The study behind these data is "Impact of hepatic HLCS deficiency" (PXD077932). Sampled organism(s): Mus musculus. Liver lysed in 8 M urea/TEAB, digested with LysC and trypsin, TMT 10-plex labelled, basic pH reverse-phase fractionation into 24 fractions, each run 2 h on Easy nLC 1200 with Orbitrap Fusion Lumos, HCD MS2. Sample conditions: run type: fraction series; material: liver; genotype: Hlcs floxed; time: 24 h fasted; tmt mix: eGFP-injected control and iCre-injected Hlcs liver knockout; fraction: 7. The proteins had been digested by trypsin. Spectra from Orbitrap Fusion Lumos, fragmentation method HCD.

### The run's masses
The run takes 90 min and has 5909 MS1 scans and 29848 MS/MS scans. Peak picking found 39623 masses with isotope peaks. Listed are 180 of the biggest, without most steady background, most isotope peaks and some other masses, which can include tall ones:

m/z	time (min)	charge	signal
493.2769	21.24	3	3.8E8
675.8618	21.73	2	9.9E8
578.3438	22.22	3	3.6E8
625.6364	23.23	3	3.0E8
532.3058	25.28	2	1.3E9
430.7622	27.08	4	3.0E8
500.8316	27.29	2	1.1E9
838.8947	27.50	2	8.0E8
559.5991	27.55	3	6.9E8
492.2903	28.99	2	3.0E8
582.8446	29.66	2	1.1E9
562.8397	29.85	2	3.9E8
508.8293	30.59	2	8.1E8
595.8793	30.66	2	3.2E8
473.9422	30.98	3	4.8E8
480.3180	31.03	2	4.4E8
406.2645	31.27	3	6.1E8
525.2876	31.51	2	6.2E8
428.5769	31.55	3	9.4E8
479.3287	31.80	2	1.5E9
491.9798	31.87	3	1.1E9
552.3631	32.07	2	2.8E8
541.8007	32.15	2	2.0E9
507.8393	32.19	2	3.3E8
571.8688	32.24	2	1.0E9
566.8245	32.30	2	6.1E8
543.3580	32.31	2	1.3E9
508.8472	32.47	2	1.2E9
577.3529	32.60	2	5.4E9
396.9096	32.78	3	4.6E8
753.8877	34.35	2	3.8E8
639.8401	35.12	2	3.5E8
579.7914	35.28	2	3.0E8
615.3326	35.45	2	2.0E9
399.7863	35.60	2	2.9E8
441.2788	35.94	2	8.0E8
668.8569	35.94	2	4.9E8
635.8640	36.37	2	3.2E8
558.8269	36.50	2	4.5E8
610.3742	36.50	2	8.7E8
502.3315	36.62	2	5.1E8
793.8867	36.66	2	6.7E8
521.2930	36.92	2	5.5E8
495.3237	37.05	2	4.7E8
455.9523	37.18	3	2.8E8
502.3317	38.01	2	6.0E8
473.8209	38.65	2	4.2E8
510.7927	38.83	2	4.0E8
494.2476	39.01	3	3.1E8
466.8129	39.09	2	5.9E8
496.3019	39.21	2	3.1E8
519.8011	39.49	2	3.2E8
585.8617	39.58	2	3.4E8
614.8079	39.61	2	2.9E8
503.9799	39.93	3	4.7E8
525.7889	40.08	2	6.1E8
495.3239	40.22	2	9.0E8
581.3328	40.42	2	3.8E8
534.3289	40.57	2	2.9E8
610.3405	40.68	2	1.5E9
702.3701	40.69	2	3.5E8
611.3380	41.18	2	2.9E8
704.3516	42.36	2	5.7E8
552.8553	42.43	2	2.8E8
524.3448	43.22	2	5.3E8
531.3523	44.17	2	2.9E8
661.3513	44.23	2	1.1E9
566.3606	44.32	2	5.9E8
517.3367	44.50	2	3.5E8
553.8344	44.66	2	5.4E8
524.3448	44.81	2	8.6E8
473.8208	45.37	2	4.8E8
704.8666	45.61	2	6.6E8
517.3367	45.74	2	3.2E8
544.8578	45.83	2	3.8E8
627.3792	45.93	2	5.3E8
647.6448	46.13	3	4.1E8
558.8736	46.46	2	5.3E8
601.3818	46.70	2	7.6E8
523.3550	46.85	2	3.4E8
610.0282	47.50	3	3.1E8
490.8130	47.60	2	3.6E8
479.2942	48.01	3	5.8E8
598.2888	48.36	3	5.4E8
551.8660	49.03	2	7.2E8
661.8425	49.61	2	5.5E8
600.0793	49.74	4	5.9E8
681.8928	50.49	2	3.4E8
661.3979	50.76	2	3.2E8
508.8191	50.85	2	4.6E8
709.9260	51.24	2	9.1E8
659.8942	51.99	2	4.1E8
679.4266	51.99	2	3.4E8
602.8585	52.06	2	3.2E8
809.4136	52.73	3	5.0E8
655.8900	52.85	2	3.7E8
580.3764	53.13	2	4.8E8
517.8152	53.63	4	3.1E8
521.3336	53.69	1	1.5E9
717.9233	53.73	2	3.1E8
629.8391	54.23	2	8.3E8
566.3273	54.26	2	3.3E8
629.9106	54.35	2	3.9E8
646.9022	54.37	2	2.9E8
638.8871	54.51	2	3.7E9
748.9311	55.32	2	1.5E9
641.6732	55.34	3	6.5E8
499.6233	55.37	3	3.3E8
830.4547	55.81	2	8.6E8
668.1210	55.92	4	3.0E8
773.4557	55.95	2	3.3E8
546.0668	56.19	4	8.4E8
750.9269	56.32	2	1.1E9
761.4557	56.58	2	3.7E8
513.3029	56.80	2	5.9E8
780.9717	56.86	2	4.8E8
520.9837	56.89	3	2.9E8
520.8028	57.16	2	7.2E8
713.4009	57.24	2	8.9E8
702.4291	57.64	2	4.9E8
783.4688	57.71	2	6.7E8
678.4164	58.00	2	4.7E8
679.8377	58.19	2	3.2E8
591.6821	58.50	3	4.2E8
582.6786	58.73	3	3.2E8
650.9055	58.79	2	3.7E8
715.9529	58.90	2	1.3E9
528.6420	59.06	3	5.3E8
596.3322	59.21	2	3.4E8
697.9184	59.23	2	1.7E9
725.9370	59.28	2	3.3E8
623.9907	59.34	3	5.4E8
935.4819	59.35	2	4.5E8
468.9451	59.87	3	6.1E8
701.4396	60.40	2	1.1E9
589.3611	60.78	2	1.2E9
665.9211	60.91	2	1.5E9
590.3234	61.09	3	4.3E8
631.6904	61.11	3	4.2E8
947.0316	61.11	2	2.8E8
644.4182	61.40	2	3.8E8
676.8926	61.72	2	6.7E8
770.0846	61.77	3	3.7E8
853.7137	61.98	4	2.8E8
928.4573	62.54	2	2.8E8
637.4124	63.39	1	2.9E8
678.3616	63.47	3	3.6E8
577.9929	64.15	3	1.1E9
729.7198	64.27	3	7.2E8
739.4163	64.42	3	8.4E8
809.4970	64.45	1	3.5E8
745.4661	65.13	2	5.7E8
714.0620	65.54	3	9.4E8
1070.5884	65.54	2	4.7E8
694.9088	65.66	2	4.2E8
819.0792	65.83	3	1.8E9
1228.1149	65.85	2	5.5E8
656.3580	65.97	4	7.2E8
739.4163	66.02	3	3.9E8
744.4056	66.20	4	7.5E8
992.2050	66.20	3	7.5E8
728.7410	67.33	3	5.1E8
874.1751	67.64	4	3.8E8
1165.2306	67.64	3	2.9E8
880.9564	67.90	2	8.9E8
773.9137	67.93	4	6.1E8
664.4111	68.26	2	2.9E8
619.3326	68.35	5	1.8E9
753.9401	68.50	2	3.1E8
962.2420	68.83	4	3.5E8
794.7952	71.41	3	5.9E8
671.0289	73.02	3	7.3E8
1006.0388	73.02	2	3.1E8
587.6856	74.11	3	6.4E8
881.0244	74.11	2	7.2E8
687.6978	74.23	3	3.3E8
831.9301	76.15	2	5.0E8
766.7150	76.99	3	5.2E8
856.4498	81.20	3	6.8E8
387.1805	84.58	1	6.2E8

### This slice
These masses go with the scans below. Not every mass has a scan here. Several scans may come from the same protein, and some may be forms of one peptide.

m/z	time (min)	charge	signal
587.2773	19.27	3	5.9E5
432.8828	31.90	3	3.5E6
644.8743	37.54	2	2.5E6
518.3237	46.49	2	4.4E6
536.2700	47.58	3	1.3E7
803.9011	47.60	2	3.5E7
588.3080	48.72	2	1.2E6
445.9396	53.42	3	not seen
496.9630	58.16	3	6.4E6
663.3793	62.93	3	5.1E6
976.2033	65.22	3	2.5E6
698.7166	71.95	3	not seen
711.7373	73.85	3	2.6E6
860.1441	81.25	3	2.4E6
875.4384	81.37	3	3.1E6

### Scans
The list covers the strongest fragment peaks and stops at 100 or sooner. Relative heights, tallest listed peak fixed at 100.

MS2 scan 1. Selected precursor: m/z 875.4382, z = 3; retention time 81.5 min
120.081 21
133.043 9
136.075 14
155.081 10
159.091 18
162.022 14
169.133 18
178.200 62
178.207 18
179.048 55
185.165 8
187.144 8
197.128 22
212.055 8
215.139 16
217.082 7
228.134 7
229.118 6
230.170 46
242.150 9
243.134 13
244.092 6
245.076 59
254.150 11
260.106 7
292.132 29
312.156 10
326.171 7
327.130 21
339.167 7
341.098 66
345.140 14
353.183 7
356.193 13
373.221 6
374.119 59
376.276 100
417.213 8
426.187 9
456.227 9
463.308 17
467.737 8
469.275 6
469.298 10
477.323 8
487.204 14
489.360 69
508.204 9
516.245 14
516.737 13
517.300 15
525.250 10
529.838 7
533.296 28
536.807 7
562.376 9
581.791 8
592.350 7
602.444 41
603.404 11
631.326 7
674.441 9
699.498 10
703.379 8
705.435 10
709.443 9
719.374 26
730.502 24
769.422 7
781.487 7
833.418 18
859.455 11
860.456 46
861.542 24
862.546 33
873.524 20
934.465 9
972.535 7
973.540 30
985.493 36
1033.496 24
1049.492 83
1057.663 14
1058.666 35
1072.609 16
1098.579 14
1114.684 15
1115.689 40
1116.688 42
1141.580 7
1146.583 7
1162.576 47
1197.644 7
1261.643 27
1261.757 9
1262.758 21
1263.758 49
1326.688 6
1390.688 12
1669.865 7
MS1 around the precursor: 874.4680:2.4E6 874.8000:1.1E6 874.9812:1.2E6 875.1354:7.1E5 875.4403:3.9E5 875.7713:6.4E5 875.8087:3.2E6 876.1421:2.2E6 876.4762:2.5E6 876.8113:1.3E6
Peak labels: 1049.492 b7, 179.048 y1, 1162.576 b8, 230.170 cleaved tag, 985.493 b7-CH4SO, 292.132 y2, 533.296 b3, 1261.643 b9, 719.374 b4, 159.091 immonium W, 833.418 b5, 1098.579 b8-CH4SO, 1390.688 b10, 469.298 b3-CH4SO, 133.043 immonium C(cam), 934.465 b6, 1197.644 b9-CH4SO, 1669.865 b13-CH4SO, 769.422 b5-CH4SO, 1326.688 b10-CH4SO
Assignment: [TMT6plex]-GM[Oxidation]VWNTDLVETLELQNLMLC[Carbamidomethyl] [highly likely]

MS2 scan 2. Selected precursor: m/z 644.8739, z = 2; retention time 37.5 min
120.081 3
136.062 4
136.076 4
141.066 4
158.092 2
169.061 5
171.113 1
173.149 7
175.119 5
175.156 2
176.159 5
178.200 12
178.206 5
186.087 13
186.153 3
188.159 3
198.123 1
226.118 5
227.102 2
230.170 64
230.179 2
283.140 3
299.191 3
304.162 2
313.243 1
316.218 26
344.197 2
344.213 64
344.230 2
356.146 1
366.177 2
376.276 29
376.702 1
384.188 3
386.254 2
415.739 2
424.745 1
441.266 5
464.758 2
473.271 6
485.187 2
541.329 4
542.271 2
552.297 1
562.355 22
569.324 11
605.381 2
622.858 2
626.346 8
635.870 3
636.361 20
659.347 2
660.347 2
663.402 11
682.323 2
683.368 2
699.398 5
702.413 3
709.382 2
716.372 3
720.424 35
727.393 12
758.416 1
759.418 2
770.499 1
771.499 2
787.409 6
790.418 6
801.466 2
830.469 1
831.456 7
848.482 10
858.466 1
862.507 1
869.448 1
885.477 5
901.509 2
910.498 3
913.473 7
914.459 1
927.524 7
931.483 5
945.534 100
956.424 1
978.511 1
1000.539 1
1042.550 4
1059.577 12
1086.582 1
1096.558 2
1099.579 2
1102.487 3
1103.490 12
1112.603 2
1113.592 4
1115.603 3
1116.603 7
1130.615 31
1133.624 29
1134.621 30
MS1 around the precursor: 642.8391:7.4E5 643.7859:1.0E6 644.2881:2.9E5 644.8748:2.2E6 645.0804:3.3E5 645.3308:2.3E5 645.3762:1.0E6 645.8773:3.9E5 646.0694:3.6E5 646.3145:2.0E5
Peak labels: 945.534 y6, 344.213 b1, 230.170 cleaved tag, 720.424 y4, 376.276 y1, 316.218 a1, 562.355 y2, 636.361 prec-NH3(2+), 186.087 int. QG, 727.393 b5, 663.402 y3, 569.324 b3, 848.482 y5, 626.346 b4, 927.524 y6-H2O, 831.456 y5-NH3, 913.473 b6, 473.271 y6(2+), 226.118 int. PQ, 441.266 b2, 699.398 a5, 885.477 a6, 541.329 a3, 635.870 prec-H2O(2+), 384.188 int. PQGT, 283.140 int. PQG, 702.413 y4-H2O, 158.092 int. QG-CO, 464.758 y6-NH3(2+), 709.382 b5-H2O, 415.739 y5-H2O(2+), 830.469 y5-H2O, 198.123 int. PQ-CO, 424.745 y5(2+), 552.297 b3-NH3
Assignment: [TMT6plex]-NPQGTWK[TMT6plex] [almost certain]

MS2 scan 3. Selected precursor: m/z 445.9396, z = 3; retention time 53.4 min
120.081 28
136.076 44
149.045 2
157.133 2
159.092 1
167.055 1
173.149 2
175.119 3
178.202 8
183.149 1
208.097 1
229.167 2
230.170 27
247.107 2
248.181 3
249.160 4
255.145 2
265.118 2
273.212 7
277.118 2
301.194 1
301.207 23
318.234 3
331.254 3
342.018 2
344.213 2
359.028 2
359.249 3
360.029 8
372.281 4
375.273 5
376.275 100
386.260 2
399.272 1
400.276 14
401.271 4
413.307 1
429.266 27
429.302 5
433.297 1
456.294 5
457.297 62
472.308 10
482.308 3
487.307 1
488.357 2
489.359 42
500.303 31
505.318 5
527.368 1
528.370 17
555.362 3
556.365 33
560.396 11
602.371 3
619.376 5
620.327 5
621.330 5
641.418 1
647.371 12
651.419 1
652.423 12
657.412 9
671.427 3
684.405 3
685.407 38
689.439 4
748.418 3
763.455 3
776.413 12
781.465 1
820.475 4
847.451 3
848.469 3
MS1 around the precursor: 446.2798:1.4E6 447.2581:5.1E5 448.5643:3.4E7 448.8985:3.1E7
Peak labels: 376.275 y1, 489.359 y2, 500.303 b3, 120.081 immonium F, 230.170 cleaved tag, 429.266 b2, 301.207 b1, 647.371 b4, 776.413 b5, 560.396 y3, 472.308 a3, 273.212 a1, 619.376 a4, 689.439 y4, 401.271 a2, 748.418 a5, 671.427 y4-H2O, 847.451 b6, 359.249 y1-NH3, 277.118 int. FE
Assignment: [TMT6plex]-AQAFEAIK[TMT6plex] [almost certain]
Probably co-isolated: [TMT6plex]-AVGVEYIK[TMT6plex] (3+), giving 400.276 b2, 457.297 b3, 556.365 b4, 652.423 y3, 685.407 b5, 781.465 y4, 848.469 b6

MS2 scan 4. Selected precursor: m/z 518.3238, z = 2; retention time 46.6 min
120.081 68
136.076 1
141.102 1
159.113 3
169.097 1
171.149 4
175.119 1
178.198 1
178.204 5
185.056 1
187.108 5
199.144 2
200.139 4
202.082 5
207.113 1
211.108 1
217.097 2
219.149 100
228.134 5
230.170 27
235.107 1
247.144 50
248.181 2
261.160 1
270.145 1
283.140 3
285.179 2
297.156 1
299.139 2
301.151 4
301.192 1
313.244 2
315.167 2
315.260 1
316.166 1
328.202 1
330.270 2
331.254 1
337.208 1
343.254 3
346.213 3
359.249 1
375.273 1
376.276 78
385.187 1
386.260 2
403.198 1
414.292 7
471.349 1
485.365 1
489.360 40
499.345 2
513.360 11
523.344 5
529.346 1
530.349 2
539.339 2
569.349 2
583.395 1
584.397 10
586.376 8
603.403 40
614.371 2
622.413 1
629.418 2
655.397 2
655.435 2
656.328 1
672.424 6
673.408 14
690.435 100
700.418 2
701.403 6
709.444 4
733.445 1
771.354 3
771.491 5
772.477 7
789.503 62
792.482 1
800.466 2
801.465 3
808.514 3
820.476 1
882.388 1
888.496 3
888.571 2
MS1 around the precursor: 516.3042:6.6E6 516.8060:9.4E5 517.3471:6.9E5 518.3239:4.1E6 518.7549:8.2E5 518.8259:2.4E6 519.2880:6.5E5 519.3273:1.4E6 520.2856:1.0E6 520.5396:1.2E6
Peak labels: 690.435 y4, 219.149 a2, 376.276 y1, 120.081 immonium F, 789.503 y5, 247.144 b2, 489.360 y2, 603.403 y3, 230.170 cleaved tag, 673.408 y4-NH3, 586.376 y3-NH3, 772.477 y5-NH3, 672.424 y4-H2O, 187.108 int. VS, 202.082 int. SN, 228.134 int. NL, 771.491 y5-H2O, 171.149 int. VV-CO, 200.139 int. NL-CO, 301.151 int. VSN, 159.113 int. VS-CO, 346.213 b3, 283.140 int. VSN-H2O, 315.167 int. SNL, 199.144 int. VV, 888.571 y6, 359.249 y1-NH3, 328.202 b3-H2O, 337.208 y4-NH3(2+), 169.097 int. VS-H2O, 297.156 int. SNL-H2O, 471.349 y2-H2O
Assignment: FVVSNLK[TMT6plex] [almost certain]

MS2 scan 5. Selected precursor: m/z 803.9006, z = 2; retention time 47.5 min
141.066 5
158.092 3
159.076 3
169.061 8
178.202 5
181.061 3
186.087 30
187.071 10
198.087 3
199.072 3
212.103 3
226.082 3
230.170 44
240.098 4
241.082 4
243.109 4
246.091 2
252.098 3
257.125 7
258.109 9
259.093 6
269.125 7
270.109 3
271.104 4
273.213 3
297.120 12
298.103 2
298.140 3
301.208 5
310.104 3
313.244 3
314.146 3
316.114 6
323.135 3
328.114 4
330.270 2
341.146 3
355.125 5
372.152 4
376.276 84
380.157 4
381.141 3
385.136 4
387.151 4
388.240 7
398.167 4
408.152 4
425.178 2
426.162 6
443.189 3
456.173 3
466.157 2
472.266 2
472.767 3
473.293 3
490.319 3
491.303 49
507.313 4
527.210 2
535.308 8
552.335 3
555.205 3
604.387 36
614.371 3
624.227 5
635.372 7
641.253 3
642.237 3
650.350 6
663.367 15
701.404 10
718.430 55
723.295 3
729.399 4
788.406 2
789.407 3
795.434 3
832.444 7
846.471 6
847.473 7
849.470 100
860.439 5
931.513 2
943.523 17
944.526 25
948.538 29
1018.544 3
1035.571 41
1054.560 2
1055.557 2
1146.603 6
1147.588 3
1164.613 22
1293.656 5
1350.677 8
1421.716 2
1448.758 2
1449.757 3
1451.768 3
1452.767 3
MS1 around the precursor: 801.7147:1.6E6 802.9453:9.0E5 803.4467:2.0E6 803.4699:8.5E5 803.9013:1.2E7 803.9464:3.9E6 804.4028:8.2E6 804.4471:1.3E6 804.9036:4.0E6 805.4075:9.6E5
Peak labels: 849.470 y5, 376.276 y1, 718.430 y4, 491.303 y2, 230.170 cleaved tag, 1035.571 y7, 604.387 y3, 186.087 b2, 948.538 y6, 1164.613 y8, 297.120 b4-NH3, 187.071 int. GE, 701.404 y4-NH3, 258.109 int. AGE, 1350.677 y10, 169.061 b2-NH3, 832.444 y5-NH3, 257.125 b3, 1146.603 y8-H2O, 259.093 int. EE, 316.114 int. GEE, 426.162 b5-NH3, 1293.656 y9, 387.151 int. AGEE, 241.082 int. EE-H2O, 240.098 b3-NH3, 243.109 int. NAG, 372.152 int. NAGE, 443.189 b5, 158.092 a2, 555.205 b6-NH3, 159.076 int. GE-CO, 1018.544 y7-NH3, 642.237 b7-NH3, 473.293 y2-H2O, 314.146 b4, 1147.588 y8-NH3, 641.253 b7-H2O, 425.178 b5-H2O, 246.091 int. MN, 298.103 int. GEE-H2O, 931.513 y6-NH3, 1421.716 y11
Assignment: ANAGEESVMNLDK[TMT6plex] [almost certain]

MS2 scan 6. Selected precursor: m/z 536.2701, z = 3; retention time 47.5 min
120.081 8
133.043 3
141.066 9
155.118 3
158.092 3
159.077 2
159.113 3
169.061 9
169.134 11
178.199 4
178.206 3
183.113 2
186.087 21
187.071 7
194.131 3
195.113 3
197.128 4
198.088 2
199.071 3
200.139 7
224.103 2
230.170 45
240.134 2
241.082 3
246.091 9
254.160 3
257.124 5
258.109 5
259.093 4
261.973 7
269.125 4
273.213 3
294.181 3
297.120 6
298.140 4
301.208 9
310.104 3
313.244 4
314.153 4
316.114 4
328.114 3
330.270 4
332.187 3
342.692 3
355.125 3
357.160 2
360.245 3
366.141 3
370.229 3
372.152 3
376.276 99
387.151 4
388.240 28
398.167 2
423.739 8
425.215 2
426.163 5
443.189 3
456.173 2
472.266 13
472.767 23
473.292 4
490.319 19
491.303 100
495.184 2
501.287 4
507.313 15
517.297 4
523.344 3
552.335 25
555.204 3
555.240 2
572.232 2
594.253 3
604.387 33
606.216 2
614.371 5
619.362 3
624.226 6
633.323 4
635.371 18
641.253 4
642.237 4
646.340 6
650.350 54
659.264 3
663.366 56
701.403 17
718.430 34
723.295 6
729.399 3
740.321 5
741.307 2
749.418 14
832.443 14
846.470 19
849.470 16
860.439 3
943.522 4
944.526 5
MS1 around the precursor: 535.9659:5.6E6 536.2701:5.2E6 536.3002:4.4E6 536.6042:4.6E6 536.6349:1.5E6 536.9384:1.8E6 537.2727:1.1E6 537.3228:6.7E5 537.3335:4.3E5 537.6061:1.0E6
The same neutral mass as scan 5, at another charge and at about the same time. Recurring here: that scan's b2, b3, b5, y1, y2, y3, y4 and y5.
Peak labels: 491.303 y2, 376.276 y1, 230.170 cleaved tag, 718.430 y4, 604.387 y3, 186.087 b2, 701.403 y4-NH3, 849.470 y5, 832.443 y5-NH3, 246.091 int. MN, 169.061 b2-NH3, 187.071 int. GE, 297.120 b4-NH3, 257.124 b3, 258.109 int. AGE, 740.321 b8-H2O, 426.163 b5-NH3, 642.237 b7-NH3, 473.292 y2-H2O, 641.253 b7-H2O, 387.151 int. AGEE, 316.114 int. GEE, 259.093 int. EE, 555.204 b6-NH3, 294.181 y3-NH3(2+), 659.264 b7, 443.189 b5, 158.092 a2, 372.152 int. NAGE, 241.082 int. EE-H2O, 741.307 b8-NH3, 159.077 int. GE-CO, 572.232 b6
Assignment: ANAGEESVMNLDK[TMT6plex] [almost certain]

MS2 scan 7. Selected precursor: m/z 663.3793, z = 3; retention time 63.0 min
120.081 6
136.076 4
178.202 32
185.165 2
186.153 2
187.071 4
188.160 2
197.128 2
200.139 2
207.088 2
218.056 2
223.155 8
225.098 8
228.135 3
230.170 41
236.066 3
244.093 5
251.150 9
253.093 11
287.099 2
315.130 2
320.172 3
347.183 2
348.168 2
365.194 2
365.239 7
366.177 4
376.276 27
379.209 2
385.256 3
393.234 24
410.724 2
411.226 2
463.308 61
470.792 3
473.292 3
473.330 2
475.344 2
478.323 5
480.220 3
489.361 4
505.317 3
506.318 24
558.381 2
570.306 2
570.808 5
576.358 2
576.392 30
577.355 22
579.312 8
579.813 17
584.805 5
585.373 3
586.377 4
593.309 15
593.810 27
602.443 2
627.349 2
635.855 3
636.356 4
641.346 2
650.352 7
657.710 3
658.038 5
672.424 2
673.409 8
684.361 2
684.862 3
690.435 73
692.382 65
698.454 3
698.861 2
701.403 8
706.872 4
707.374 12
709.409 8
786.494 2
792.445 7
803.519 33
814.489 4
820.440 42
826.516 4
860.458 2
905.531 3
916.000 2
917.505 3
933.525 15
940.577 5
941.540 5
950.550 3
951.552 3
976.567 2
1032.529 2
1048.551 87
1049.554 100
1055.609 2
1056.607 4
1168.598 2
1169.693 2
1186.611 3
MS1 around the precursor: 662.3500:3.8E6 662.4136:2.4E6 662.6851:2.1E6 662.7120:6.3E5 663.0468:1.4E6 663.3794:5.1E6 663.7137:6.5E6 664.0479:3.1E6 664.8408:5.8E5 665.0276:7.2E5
Peak labels: 1049.554 b7 13C, 1048.551 b7, 690.435 y4, 692.382 b4, 463.308 y2, 820.440 b5, 230.170 cleaved tag, 803.519 y5, 576.392 y3, 376.276 y1, 506.318 b2, 393.234 b1, 577.355 b3, 593.309 b8(2+), 933.525 b6, 253.093 int. DH, 251.150 int. HL, 225.098 int. DH-CO, 223.155 y2-H2O(2+), 673.409 y4-NH3, 792.445 a5, 365.239 a1, 244.093 int. DQ, 478.323 a2, 940.577 y6, 366.177 int. LDH, 706.872 b10(2+), 136.076 immonium Y, 187.071 int. AD, 905.531 a6, 657.710 prec-NH3(3+), 470.792 y6(2+), 228.135 int. LN, 480.220 int. DHLN, 315.130 int. ADQ, 1055.609 y7, 558.381 y3-H2O, 365.194 int. HLN, 786.494 y5-NH3, 200.139 int. LN-CO, 672.424 y4-H2O
Assignment: [TMT6plex]-YIADQLDHLNISK[TMT6plex] [almost certain]

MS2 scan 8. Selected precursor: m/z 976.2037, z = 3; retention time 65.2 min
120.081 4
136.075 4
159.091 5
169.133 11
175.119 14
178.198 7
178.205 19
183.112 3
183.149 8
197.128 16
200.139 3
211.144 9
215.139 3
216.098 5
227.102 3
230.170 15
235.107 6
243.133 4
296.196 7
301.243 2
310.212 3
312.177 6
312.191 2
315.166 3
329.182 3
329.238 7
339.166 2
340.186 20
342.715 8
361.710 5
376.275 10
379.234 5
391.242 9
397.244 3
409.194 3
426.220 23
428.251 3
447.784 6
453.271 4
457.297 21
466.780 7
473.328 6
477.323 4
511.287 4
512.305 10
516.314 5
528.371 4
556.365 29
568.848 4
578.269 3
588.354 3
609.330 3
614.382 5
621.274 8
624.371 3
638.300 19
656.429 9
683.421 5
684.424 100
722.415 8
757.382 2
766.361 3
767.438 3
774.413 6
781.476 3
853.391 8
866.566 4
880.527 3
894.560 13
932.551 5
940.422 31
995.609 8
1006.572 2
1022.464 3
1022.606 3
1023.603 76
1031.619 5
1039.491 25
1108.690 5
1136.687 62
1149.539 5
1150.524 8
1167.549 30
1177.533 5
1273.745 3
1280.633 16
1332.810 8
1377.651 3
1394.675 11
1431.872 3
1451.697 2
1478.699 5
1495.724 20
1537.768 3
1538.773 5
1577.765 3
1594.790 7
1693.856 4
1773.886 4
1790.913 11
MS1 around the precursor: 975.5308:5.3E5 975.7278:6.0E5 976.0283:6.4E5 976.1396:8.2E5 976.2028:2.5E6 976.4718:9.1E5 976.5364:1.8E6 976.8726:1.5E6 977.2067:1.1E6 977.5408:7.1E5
Peak labels: 684.424 b4, 1023.603 b7, 1136.687 b8, 940.422 y8, 1167.549 y10, 556.365 b3, 1039.491 y9, 426.220 y3, 457.297 b2, 340.186 int. PLE, 1495.724 y13, 638.300 y5, 1280.633 y11, 197.128 int. PV, 230.170 cleaved tag, 175.119 y1, 894.560 b6, 1790.913 y16, 1394.675 y12, 169.133 int. PV-CO, 211.144 int. PL, 656.429 a4, 853.391 y7, 995.609 a7, 1150.524 y10-NH3, 183.149 int. PL-CO, 621.274 y5-NH3, 1332.810 b10, 1594.790 y14, 329.238 b1, 296.196 int. PVV, 312.177 y2, 1149.539 y10-H2O, 216.098 int. TN, 1108.690 a8, 1478.699 y13-NH3, 1773.886 y16-NH3, 511.287 int. PVVTN, 528.371 a3, 1693.856 y15, 243.133 int. LE, 453.271 int. PLEL, 866.566 a6, 624.371 int. PVVTNI, 1377.651 y12-NH3, 1022.464 y9-NH3, 397.244 int. PVVT, 310.212 int. LPV, 766.361 y6, 1431.872 b11, 409.194 y3-NH3, 215.139 int. LE-CO, 428.251 int. VTNI, 781.476 b5, 329.182 int. TNI, 1577.765 y14-NH3, 315.166 int. VTN, 301.243 a1, 1006.572 b7-NH3
Assignment: [TMT6plex]-VQVQPLELPVVTNIQVSSQPDNHR [almost certain]

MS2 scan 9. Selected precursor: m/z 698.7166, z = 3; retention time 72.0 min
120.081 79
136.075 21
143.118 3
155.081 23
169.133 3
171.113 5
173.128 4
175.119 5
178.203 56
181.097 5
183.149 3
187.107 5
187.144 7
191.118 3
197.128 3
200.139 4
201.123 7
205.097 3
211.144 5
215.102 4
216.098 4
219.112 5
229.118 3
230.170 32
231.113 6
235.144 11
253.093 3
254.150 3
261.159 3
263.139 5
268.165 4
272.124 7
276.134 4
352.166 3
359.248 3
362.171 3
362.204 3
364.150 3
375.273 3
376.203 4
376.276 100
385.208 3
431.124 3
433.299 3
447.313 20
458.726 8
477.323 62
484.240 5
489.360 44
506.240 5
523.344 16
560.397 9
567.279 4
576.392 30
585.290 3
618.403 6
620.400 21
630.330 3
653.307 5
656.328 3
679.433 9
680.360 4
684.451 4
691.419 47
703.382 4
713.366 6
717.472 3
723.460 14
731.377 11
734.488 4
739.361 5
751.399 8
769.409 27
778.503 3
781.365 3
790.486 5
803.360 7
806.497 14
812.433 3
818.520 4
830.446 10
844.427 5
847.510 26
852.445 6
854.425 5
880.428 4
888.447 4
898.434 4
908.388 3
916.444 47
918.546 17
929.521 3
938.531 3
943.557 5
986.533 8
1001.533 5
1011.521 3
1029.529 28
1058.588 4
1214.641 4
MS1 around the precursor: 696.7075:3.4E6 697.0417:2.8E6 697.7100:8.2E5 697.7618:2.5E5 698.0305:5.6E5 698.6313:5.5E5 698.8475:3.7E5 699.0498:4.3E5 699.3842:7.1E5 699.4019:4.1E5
Peak labels: 376.276 y1, 120.081 immonium F, 477.323 y2, 691.419 y4, 916.444 b9, 230.170 cleaved tag, 576.392 y3, 1029.529 b10, 769.409 b8, 847.510 y6, 155.081 int. PG, 918.546 y7, 751.399 b8-H2O, 272.124 int. GVD, 201.123 int. IS, 852.445 b9-CH4SO, 484.240 int. PGISE, 790.486 y5, 187.107 int. VD-CO, 171.113 int. GI, 219.112 int. FA, 211.144 b2, 1001.533 a10, 680.360 b7-H2O, 888.447 a9, 898.434 b9-H2O, 173.128 int. IS-CO, 276.134 int. FAG, 268.165 b3, 215.102 int. VD, 359.248 y1-NH3, 183.149 a2, 191.118 int. FA-CO, 1011.521 b10-H2O, 261.159 int. IF, 143.118 int. GI-CO, 585.290 int. PGISET
Assignment: LPGISETAM[Oxidation]IFAGVDVTK[TMT6plex] [almost certain]

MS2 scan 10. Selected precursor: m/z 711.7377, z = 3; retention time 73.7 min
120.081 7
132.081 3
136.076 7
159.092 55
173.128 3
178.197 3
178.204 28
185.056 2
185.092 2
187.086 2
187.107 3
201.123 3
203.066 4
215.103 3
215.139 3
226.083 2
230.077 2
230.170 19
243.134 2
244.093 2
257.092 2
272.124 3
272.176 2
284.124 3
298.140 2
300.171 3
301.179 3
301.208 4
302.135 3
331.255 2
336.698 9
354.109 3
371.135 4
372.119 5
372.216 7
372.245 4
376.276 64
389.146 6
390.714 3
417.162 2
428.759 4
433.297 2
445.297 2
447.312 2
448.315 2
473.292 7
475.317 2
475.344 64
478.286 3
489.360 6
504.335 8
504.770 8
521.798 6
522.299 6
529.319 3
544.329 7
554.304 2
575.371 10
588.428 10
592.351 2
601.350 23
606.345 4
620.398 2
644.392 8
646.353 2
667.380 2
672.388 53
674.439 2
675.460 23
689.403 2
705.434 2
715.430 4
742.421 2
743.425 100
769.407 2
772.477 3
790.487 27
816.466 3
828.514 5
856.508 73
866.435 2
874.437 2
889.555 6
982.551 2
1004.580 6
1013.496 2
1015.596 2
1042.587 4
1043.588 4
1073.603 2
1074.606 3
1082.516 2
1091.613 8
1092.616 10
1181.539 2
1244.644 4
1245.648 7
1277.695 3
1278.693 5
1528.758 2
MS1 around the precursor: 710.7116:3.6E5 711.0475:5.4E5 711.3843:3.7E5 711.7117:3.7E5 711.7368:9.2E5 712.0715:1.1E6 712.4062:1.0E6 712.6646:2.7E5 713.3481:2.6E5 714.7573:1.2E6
Peak labels: 743.425 b7, 856.508 b8, 376.276 y1, 475.344 y2, 159.092 immonium W, 672.388 b6, 790.487 y5, 601.350 b5, 675.460 y4, 230.170 cleaved tag, 588.428 y3, 1092.616 y8 13C, 1091.613 y8, 644.392 a6, 544.329 b4, 473.292 b3, 1004.580 y7, 889.555 y6, 389.146 int. WSD, 828.514 a8, 301.208 b1, 1043.588 b9 13C, 715.430 a7, 1244.644 b11, 203.066 int. SD, 372.245 b2, 371.135 int. WSD-H2O, 1042.587 b9, 201.123 int. SL, 772.477 y5-H2O, 284.124 int. SDV-H2O, 215.103 int. DV, 1277.695 y9, 187.107 int. DV-CO, 302.135 int. SDV, 1074.606 y8-H2O 13C, 300.171 int. LW, 173.128 int. SL-CO, 272.176 int. LW-CO, 554.304 y14(3+), 1073.603 y8-H2O, 417.162 int. SDVD, 445.297 a3, 185.056 int. SD-H2O
Assignment: [TMT6plex]-AATAGAALWSDVDSLVK[TMT6plex] [highly likely]

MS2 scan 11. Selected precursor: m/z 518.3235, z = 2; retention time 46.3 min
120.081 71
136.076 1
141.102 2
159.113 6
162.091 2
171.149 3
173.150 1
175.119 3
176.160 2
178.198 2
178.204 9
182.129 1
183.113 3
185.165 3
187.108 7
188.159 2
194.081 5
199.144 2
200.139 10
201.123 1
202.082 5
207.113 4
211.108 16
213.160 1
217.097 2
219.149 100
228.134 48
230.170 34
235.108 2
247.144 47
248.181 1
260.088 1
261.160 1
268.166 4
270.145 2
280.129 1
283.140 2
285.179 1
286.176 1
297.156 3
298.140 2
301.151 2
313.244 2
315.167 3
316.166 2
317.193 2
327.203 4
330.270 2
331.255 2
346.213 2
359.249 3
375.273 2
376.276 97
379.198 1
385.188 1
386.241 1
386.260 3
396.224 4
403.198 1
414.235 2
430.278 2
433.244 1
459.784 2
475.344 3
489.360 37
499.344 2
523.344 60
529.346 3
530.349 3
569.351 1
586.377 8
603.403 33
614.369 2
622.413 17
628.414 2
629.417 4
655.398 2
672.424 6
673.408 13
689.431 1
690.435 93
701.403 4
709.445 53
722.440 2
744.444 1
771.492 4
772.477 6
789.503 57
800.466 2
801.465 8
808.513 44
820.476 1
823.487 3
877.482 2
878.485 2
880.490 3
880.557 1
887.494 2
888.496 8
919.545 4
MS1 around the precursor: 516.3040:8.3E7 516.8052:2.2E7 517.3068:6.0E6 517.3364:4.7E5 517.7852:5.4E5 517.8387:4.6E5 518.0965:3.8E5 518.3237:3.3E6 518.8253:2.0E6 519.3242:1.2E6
Same precursor as scan 4 and at about the same time. Recurring here: scan 4's b2, b3, y1, y2, y3, y4 and y5.
Peak labels: 219.149 a2, 376.276 y1, 690.435 y4, 120.081 immonium F, 789.503 y5, 228.134 int. NL, 247.144 b2, 489.360 y2, 230.170 cleaved tag, 603.403 y3, 673.408 y4-NH3, 200.139 int. NL-CO, 586.377 y3-NH3, 187.108 int. VS, 159.113 int. VS-CO, 772.477 y5-NH3, 672.424 y4-H2O, 202.082 int. SN, 771.492 y5-H2O, 268.166 int. VVS-H2O, 315.167 int. SNL, 171.149 int. VV-CO, 297.156 int. SNL-H2O, 359.249 y1-NH3, 283.140 int. VSN-H2O, 346.213 b3, 301.151 int. VSN, 414.235 int. VSNL, 199.144 int. VV, 286.176 int. VVS, 433.244 b4
Assignment: FVVSNLK[TMT6plex] [highly likely]

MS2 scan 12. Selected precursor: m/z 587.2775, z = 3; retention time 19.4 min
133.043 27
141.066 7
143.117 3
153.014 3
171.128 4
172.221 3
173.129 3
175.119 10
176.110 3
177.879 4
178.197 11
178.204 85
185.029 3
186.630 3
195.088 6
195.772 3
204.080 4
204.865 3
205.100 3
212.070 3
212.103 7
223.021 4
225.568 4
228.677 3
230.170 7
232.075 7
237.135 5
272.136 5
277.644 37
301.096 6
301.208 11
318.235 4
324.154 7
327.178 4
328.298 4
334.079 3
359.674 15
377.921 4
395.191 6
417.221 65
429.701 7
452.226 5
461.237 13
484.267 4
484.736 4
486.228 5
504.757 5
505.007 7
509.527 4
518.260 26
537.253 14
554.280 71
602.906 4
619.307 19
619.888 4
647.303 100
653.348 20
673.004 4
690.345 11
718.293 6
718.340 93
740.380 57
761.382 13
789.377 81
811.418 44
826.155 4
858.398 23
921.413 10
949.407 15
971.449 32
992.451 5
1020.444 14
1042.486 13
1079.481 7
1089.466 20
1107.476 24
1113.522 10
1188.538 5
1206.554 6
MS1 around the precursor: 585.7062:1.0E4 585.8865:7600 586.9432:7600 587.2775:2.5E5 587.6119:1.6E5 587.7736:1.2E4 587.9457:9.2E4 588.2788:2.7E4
Peak labels: 647.303 b4, 718.340 b5, 789.377 b6, 554.280 y5, 417.221 y4, 740.380 y7, 811.418 y8, 277.644 y5(2+), 971.449 y9, 133.043 immonium C(cam), 518.260 b3, 1107.476 b9, 653.348 y6, 1089.466 b9-H2O, 619.307 a4, 949.407 b7, 1020.444 b8, 537.253 y5-NH3, 1042.486 y10, 461.237 b2, 761.382 a6, 690.345 a5, 301.208 b1, 921.413 a7, 1113.522 y11, 175.119 y1, 1079.481 a9, 230.170 cleaved tag, 232.075 int. AC[Carbamidomethyl], 195.088 int. HG, 1206.554 b10, 1188.538 b10-H2O, 486.228 y9(2+), 272.136 y2-NH3, 992.451 a8, 237.135 int. VH, 327.178 y6(2+), 204.080 int. AC[Carbamidomethyl]-CO
Assignment: [TMT6plex]-AC[Carbamidomethyl]GEAAC[Carbamidomethyl]ASVHGANR [almost certain]

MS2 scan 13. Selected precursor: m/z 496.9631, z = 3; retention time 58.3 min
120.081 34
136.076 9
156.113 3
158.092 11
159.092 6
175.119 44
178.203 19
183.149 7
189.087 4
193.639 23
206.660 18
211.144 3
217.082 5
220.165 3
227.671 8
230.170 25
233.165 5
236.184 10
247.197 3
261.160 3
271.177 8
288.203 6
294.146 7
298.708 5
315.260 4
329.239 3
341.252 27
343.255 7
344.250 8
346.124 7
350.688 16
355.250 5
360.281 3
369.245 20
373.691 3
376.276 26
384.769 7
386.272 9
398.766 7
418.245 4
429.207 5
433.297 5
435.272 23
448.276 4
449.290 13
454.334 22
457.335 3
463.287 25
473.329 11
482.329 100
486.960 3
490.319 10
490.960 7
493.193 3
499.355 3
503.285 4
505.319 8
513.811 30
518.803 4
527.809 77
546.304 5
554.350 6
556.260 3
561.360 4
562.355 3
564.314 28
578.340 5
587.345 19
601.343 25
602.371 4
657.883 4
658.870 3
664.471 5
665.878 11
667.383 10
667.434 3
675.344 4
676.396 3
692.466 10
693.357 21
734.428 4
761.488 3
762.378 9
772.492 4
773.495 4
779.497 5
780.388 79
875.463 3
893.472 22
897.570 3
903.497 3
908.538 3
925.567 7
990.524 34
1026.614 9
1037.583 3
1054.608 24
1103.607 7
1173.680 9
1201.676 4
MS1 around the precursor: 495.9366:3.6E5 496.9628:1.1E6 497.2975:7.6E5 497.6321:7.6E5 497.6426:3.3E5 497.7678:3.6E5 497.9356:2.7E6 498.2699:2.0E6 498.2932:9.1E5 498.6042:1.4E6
Peak labels: 482.329 b2-NH3, 780.388 y6, 527.809 b7(2+), 175.119 y1, 120.081 immonium F, 990.524 y8, 564.314 y4, 463.287 b6(2+), 230.170 cleaved tag, 601.343 b8(2+), 1054.608 b7, 193.639 b1(2+), 435.272 y3, 893.472 y7, 693.357 y5, 158.092 y1-NH3, 692.466 b4-NH3, 1173.680 a8, 386.272 b1, 1026.614 a7, 762.378 y6-H2O, 271.177 y2-NH3, 183.149 int. IP-CO, 925.567 b6, 490.960 prec-H2O(3+), 1103.607 y9, 346.124 int. SEE, 398.766 b5(2+), 288.203 y2, 779.497 b5-NH3, 298.708 b3(2+), 217.082 int. SE, 233.165 int. FL-CO, 355.250 b4(2+), 546.304 y4-H2O, 1201.676 b8, 657.883 b9(2+), 675.344 y5-H2O, 189.087 int. SE-CO, 418.245 y3-NH3, 518.803 b7-H2O(2+), 493.193 int. SEEF, 908.538 b6-NH3, 211.144 int. IP, 897.570 a6, 499.355 b2, 1037.583 b7-NH3, 875.463 y7-H2O, 261.160 int. FL, 556.260 int. PLSEE
Assignment: [TMT6plex]-RIPLSEEFLR [almost certain]

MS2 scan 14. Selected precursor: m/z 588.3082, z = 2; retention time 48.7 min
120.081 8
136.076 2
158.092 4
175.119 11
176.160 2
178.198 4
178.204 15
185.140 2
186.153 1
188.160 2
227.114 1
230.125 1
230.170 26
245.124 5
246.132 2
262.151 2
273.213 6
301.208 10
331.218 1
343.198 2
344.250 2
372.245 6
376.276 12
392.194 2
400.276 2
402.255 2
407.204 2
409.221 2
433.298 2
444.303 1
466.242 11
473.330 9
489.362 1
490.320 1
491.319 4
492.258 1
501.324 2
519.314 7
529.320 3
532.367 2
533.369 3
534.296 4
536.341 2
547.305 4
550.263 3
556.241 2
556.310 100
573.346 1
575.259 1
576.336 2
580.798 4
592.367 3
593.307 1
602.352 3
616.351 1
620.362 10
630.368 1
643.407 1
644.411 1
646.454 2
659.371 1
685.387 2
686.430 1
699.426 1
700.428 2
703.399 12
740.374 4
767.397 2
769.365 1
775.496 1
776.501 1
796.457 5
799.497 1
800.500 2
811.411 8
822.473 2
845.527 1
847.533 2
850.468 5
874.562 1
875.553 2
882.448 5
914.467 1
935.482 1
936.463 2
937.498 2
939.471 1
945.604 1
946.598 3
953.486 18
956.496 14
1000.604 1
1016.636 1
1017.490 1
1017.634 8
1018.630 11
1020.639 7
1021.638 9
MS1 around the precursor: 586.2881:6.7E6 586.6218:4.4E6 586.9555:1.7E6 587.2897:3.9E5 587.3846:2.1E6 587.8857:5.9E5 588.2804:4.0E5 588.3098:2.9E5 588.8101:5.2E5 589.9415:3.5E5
Peak labels: 556.310 prec-CH4SO(2+), 230.170 cleaved tag, 703.399 b5-CH4SO, 175.119 y1, 301.208 b1, 620.362 b4, 120.081 immonium F, 811.411 y7-CH4SO, 519.314 b3, 372.245 b2, 273.213 a1, 245.124 y2-NH3, 850.468 b6-CH4SO, 158.092 y1-NH3, 491.319 a3, 740.374 y6-CH4SO, 592.367 a4, 602.352 b4-H2O, 767.397 b5, 344.250 a2, 409.221 y3, 937.498 b7-CH4SO, 392.194 y3-NH3, 262.151 y2, 593.307 y5-CH4SO, 492.258 y4-CH4SO, 914.467 b6
Assignment: [TMT6plex]-AAFTM[Oxidation]FSR [almost certain]

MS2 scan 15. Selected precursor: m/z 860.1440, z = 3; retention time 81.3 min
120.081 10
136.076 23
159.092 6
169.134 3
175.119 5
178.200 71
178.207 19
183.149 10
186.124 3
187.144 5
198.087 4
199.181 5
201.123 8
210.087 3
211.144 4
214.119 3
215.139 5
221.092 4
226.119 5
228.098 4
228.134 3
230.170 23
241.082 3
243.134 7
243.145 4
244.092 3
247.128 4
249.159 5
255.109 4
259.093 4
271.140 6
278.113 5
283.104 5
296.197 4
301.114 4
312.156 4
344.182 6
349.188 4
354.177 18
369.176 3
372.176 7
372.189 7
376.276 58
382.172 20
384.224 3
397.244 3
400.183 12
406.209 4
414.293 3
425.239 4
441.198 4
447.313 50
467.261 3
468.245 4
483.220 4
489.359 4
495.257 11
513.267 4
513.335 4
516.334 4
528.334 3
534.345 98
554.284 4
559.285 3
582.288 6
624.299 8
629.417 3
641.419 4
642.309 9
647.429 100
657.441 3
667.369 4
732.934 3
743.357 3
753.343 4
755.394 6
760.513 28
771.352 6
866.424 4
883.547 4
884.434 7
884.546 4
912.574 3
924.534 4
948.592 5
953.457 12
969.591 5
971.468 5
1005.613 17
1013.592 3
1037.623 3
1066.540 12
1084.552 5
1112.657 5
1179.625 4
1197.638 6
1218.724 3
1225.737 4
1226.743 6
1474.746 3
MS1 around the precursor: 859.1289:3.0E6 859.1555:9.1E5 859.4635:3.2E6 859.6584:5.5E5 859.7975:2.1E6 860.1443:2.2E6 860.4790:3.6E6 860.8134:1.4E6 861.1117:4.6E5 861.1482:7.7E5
Peak labels: 647.429 y4, 534.345 y3, 376.276 y1, 447.313 y2, 760.513 y5, 136.076 immonium Y, 230.170 cleaved tag, 382.172 b5-H2O, 1005.613 y8, 400.183 b5, 953.457 b10-H2O, 1066.540 b11-H2O, 495.257 b6-H2O, 642.309 b7, 201.123 int. LS, 624.299 b7-H2O, 372.189 a5, 243.134 int. IE, 884.434 b9, 372.176 int. IEE, 771.352 b8, 1197.638 b12, 271.140 int. GGGV, 278.113 int. YGG, 283.104 b4-H2O, 1084.552 b11, 215.139 int. TI, 187.144 int. TI-CO, 971.468 b10, 948.592 y7, 513.267 b6, 1179.625 b12-H2O, 866.424 b9-H2O, 516.334 y3-H2O, 221.092 int. YG, 301.114 b4, 753.343 b8-H2O, 259.093 int. EE, 244.092 b3, 214.119 int. GGV, 1474.746 b15, 743.357 a8, 241.082 int. EE-H2O, 629.417 y4-H2O, 1218.724 y11
Assignment: EGGGVIEELSILYGGVGSTIISAK[TMT6plex] [almost certain]

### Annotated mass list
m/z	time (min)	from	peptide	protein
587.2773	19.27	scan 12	[TMT6plex]-AC[Carbamidomethyl]GEAAC[Carbamidomethyl]ASVHGANR	Sdha
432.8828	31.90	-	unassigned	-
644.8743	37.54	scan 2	[TMT6plex]-NPQGTWK[TMT6plex]	Aox1
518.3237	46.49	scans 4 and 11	FVVSNLK[TMT6plex]	Ifi35
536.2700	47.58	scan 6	ANAGEESVMNLDK[TMT6plex]	Sdha
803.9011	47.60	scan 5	ANAGEESVMNLDK[TMT6plex]	Sdha
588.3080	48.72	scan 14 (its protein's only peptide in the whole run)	[TMT6plex]-AAFTM[Oxidation]FSR	Ctsa (rests on one peptide)
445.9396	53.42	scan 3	[TMT6plex]-AQAFEAIK[TMT6plex]	Mrpl57
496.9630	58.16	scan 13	[TMT6plex]-RIPLSEEFLR	Aox1
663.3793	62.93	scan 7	[TMT6plex]-YIADQLDHLNISK[TMT6plex]	Mrpl57
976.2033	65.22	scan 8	[TMT6plex]-VQVQPLELPVVTNIQVSSQPDNHR	Ifi35
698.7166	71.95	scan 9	LPGISETAM[Oxidation]IFAGVDVTK[TMT6plex]	Sdha
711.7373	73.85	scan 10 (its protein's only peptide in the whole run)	[TMT6plex]-AATAGAALWSDVDSLVK[TMT6plex]	Apol9b (rests on one peptide)
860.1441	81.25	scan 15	EGGGVIEELSILYGGVGSTIISAK[TMT6plex]	Aox1
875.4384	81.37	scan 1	[TMT6plex]-GM[Oxidation]VWNTDLVETLELQNLMLC[Carbamidomethyl]	Sdha

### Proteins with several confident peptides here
- Scans 1, 5, 6, 9 and 12: 4 peptides of Succinate dehydrogenase [ubiquinone] flavoprotein subunit, mitochondrial (Sdha, Q8K2B3). These scans cover residues 380-397, 437-451, 486-498 and 555-574 of its 664 residues.
- Scans 2, 13 and 15: 3 peptides of Aldehyde oxidase 1 (Aox1, O54754). These scans cover residues 388-397, 450-473 and 1112-1118 of its 1333 residues.
- Scans 3 and 7: 2 peptides of Large ribosomal subunit protein mL63 (Mrpl57, Q9CQF8). These scans cover residues 68-75 and 87-99 of its 102 residues.
- Scans 4, 8 and 11: 2 peptides of Interferon-induced 35 kDa protein homolog (Ifi35, Q9D8C4). These scans cover residues 65-71 and 111-134 of its 286 residues.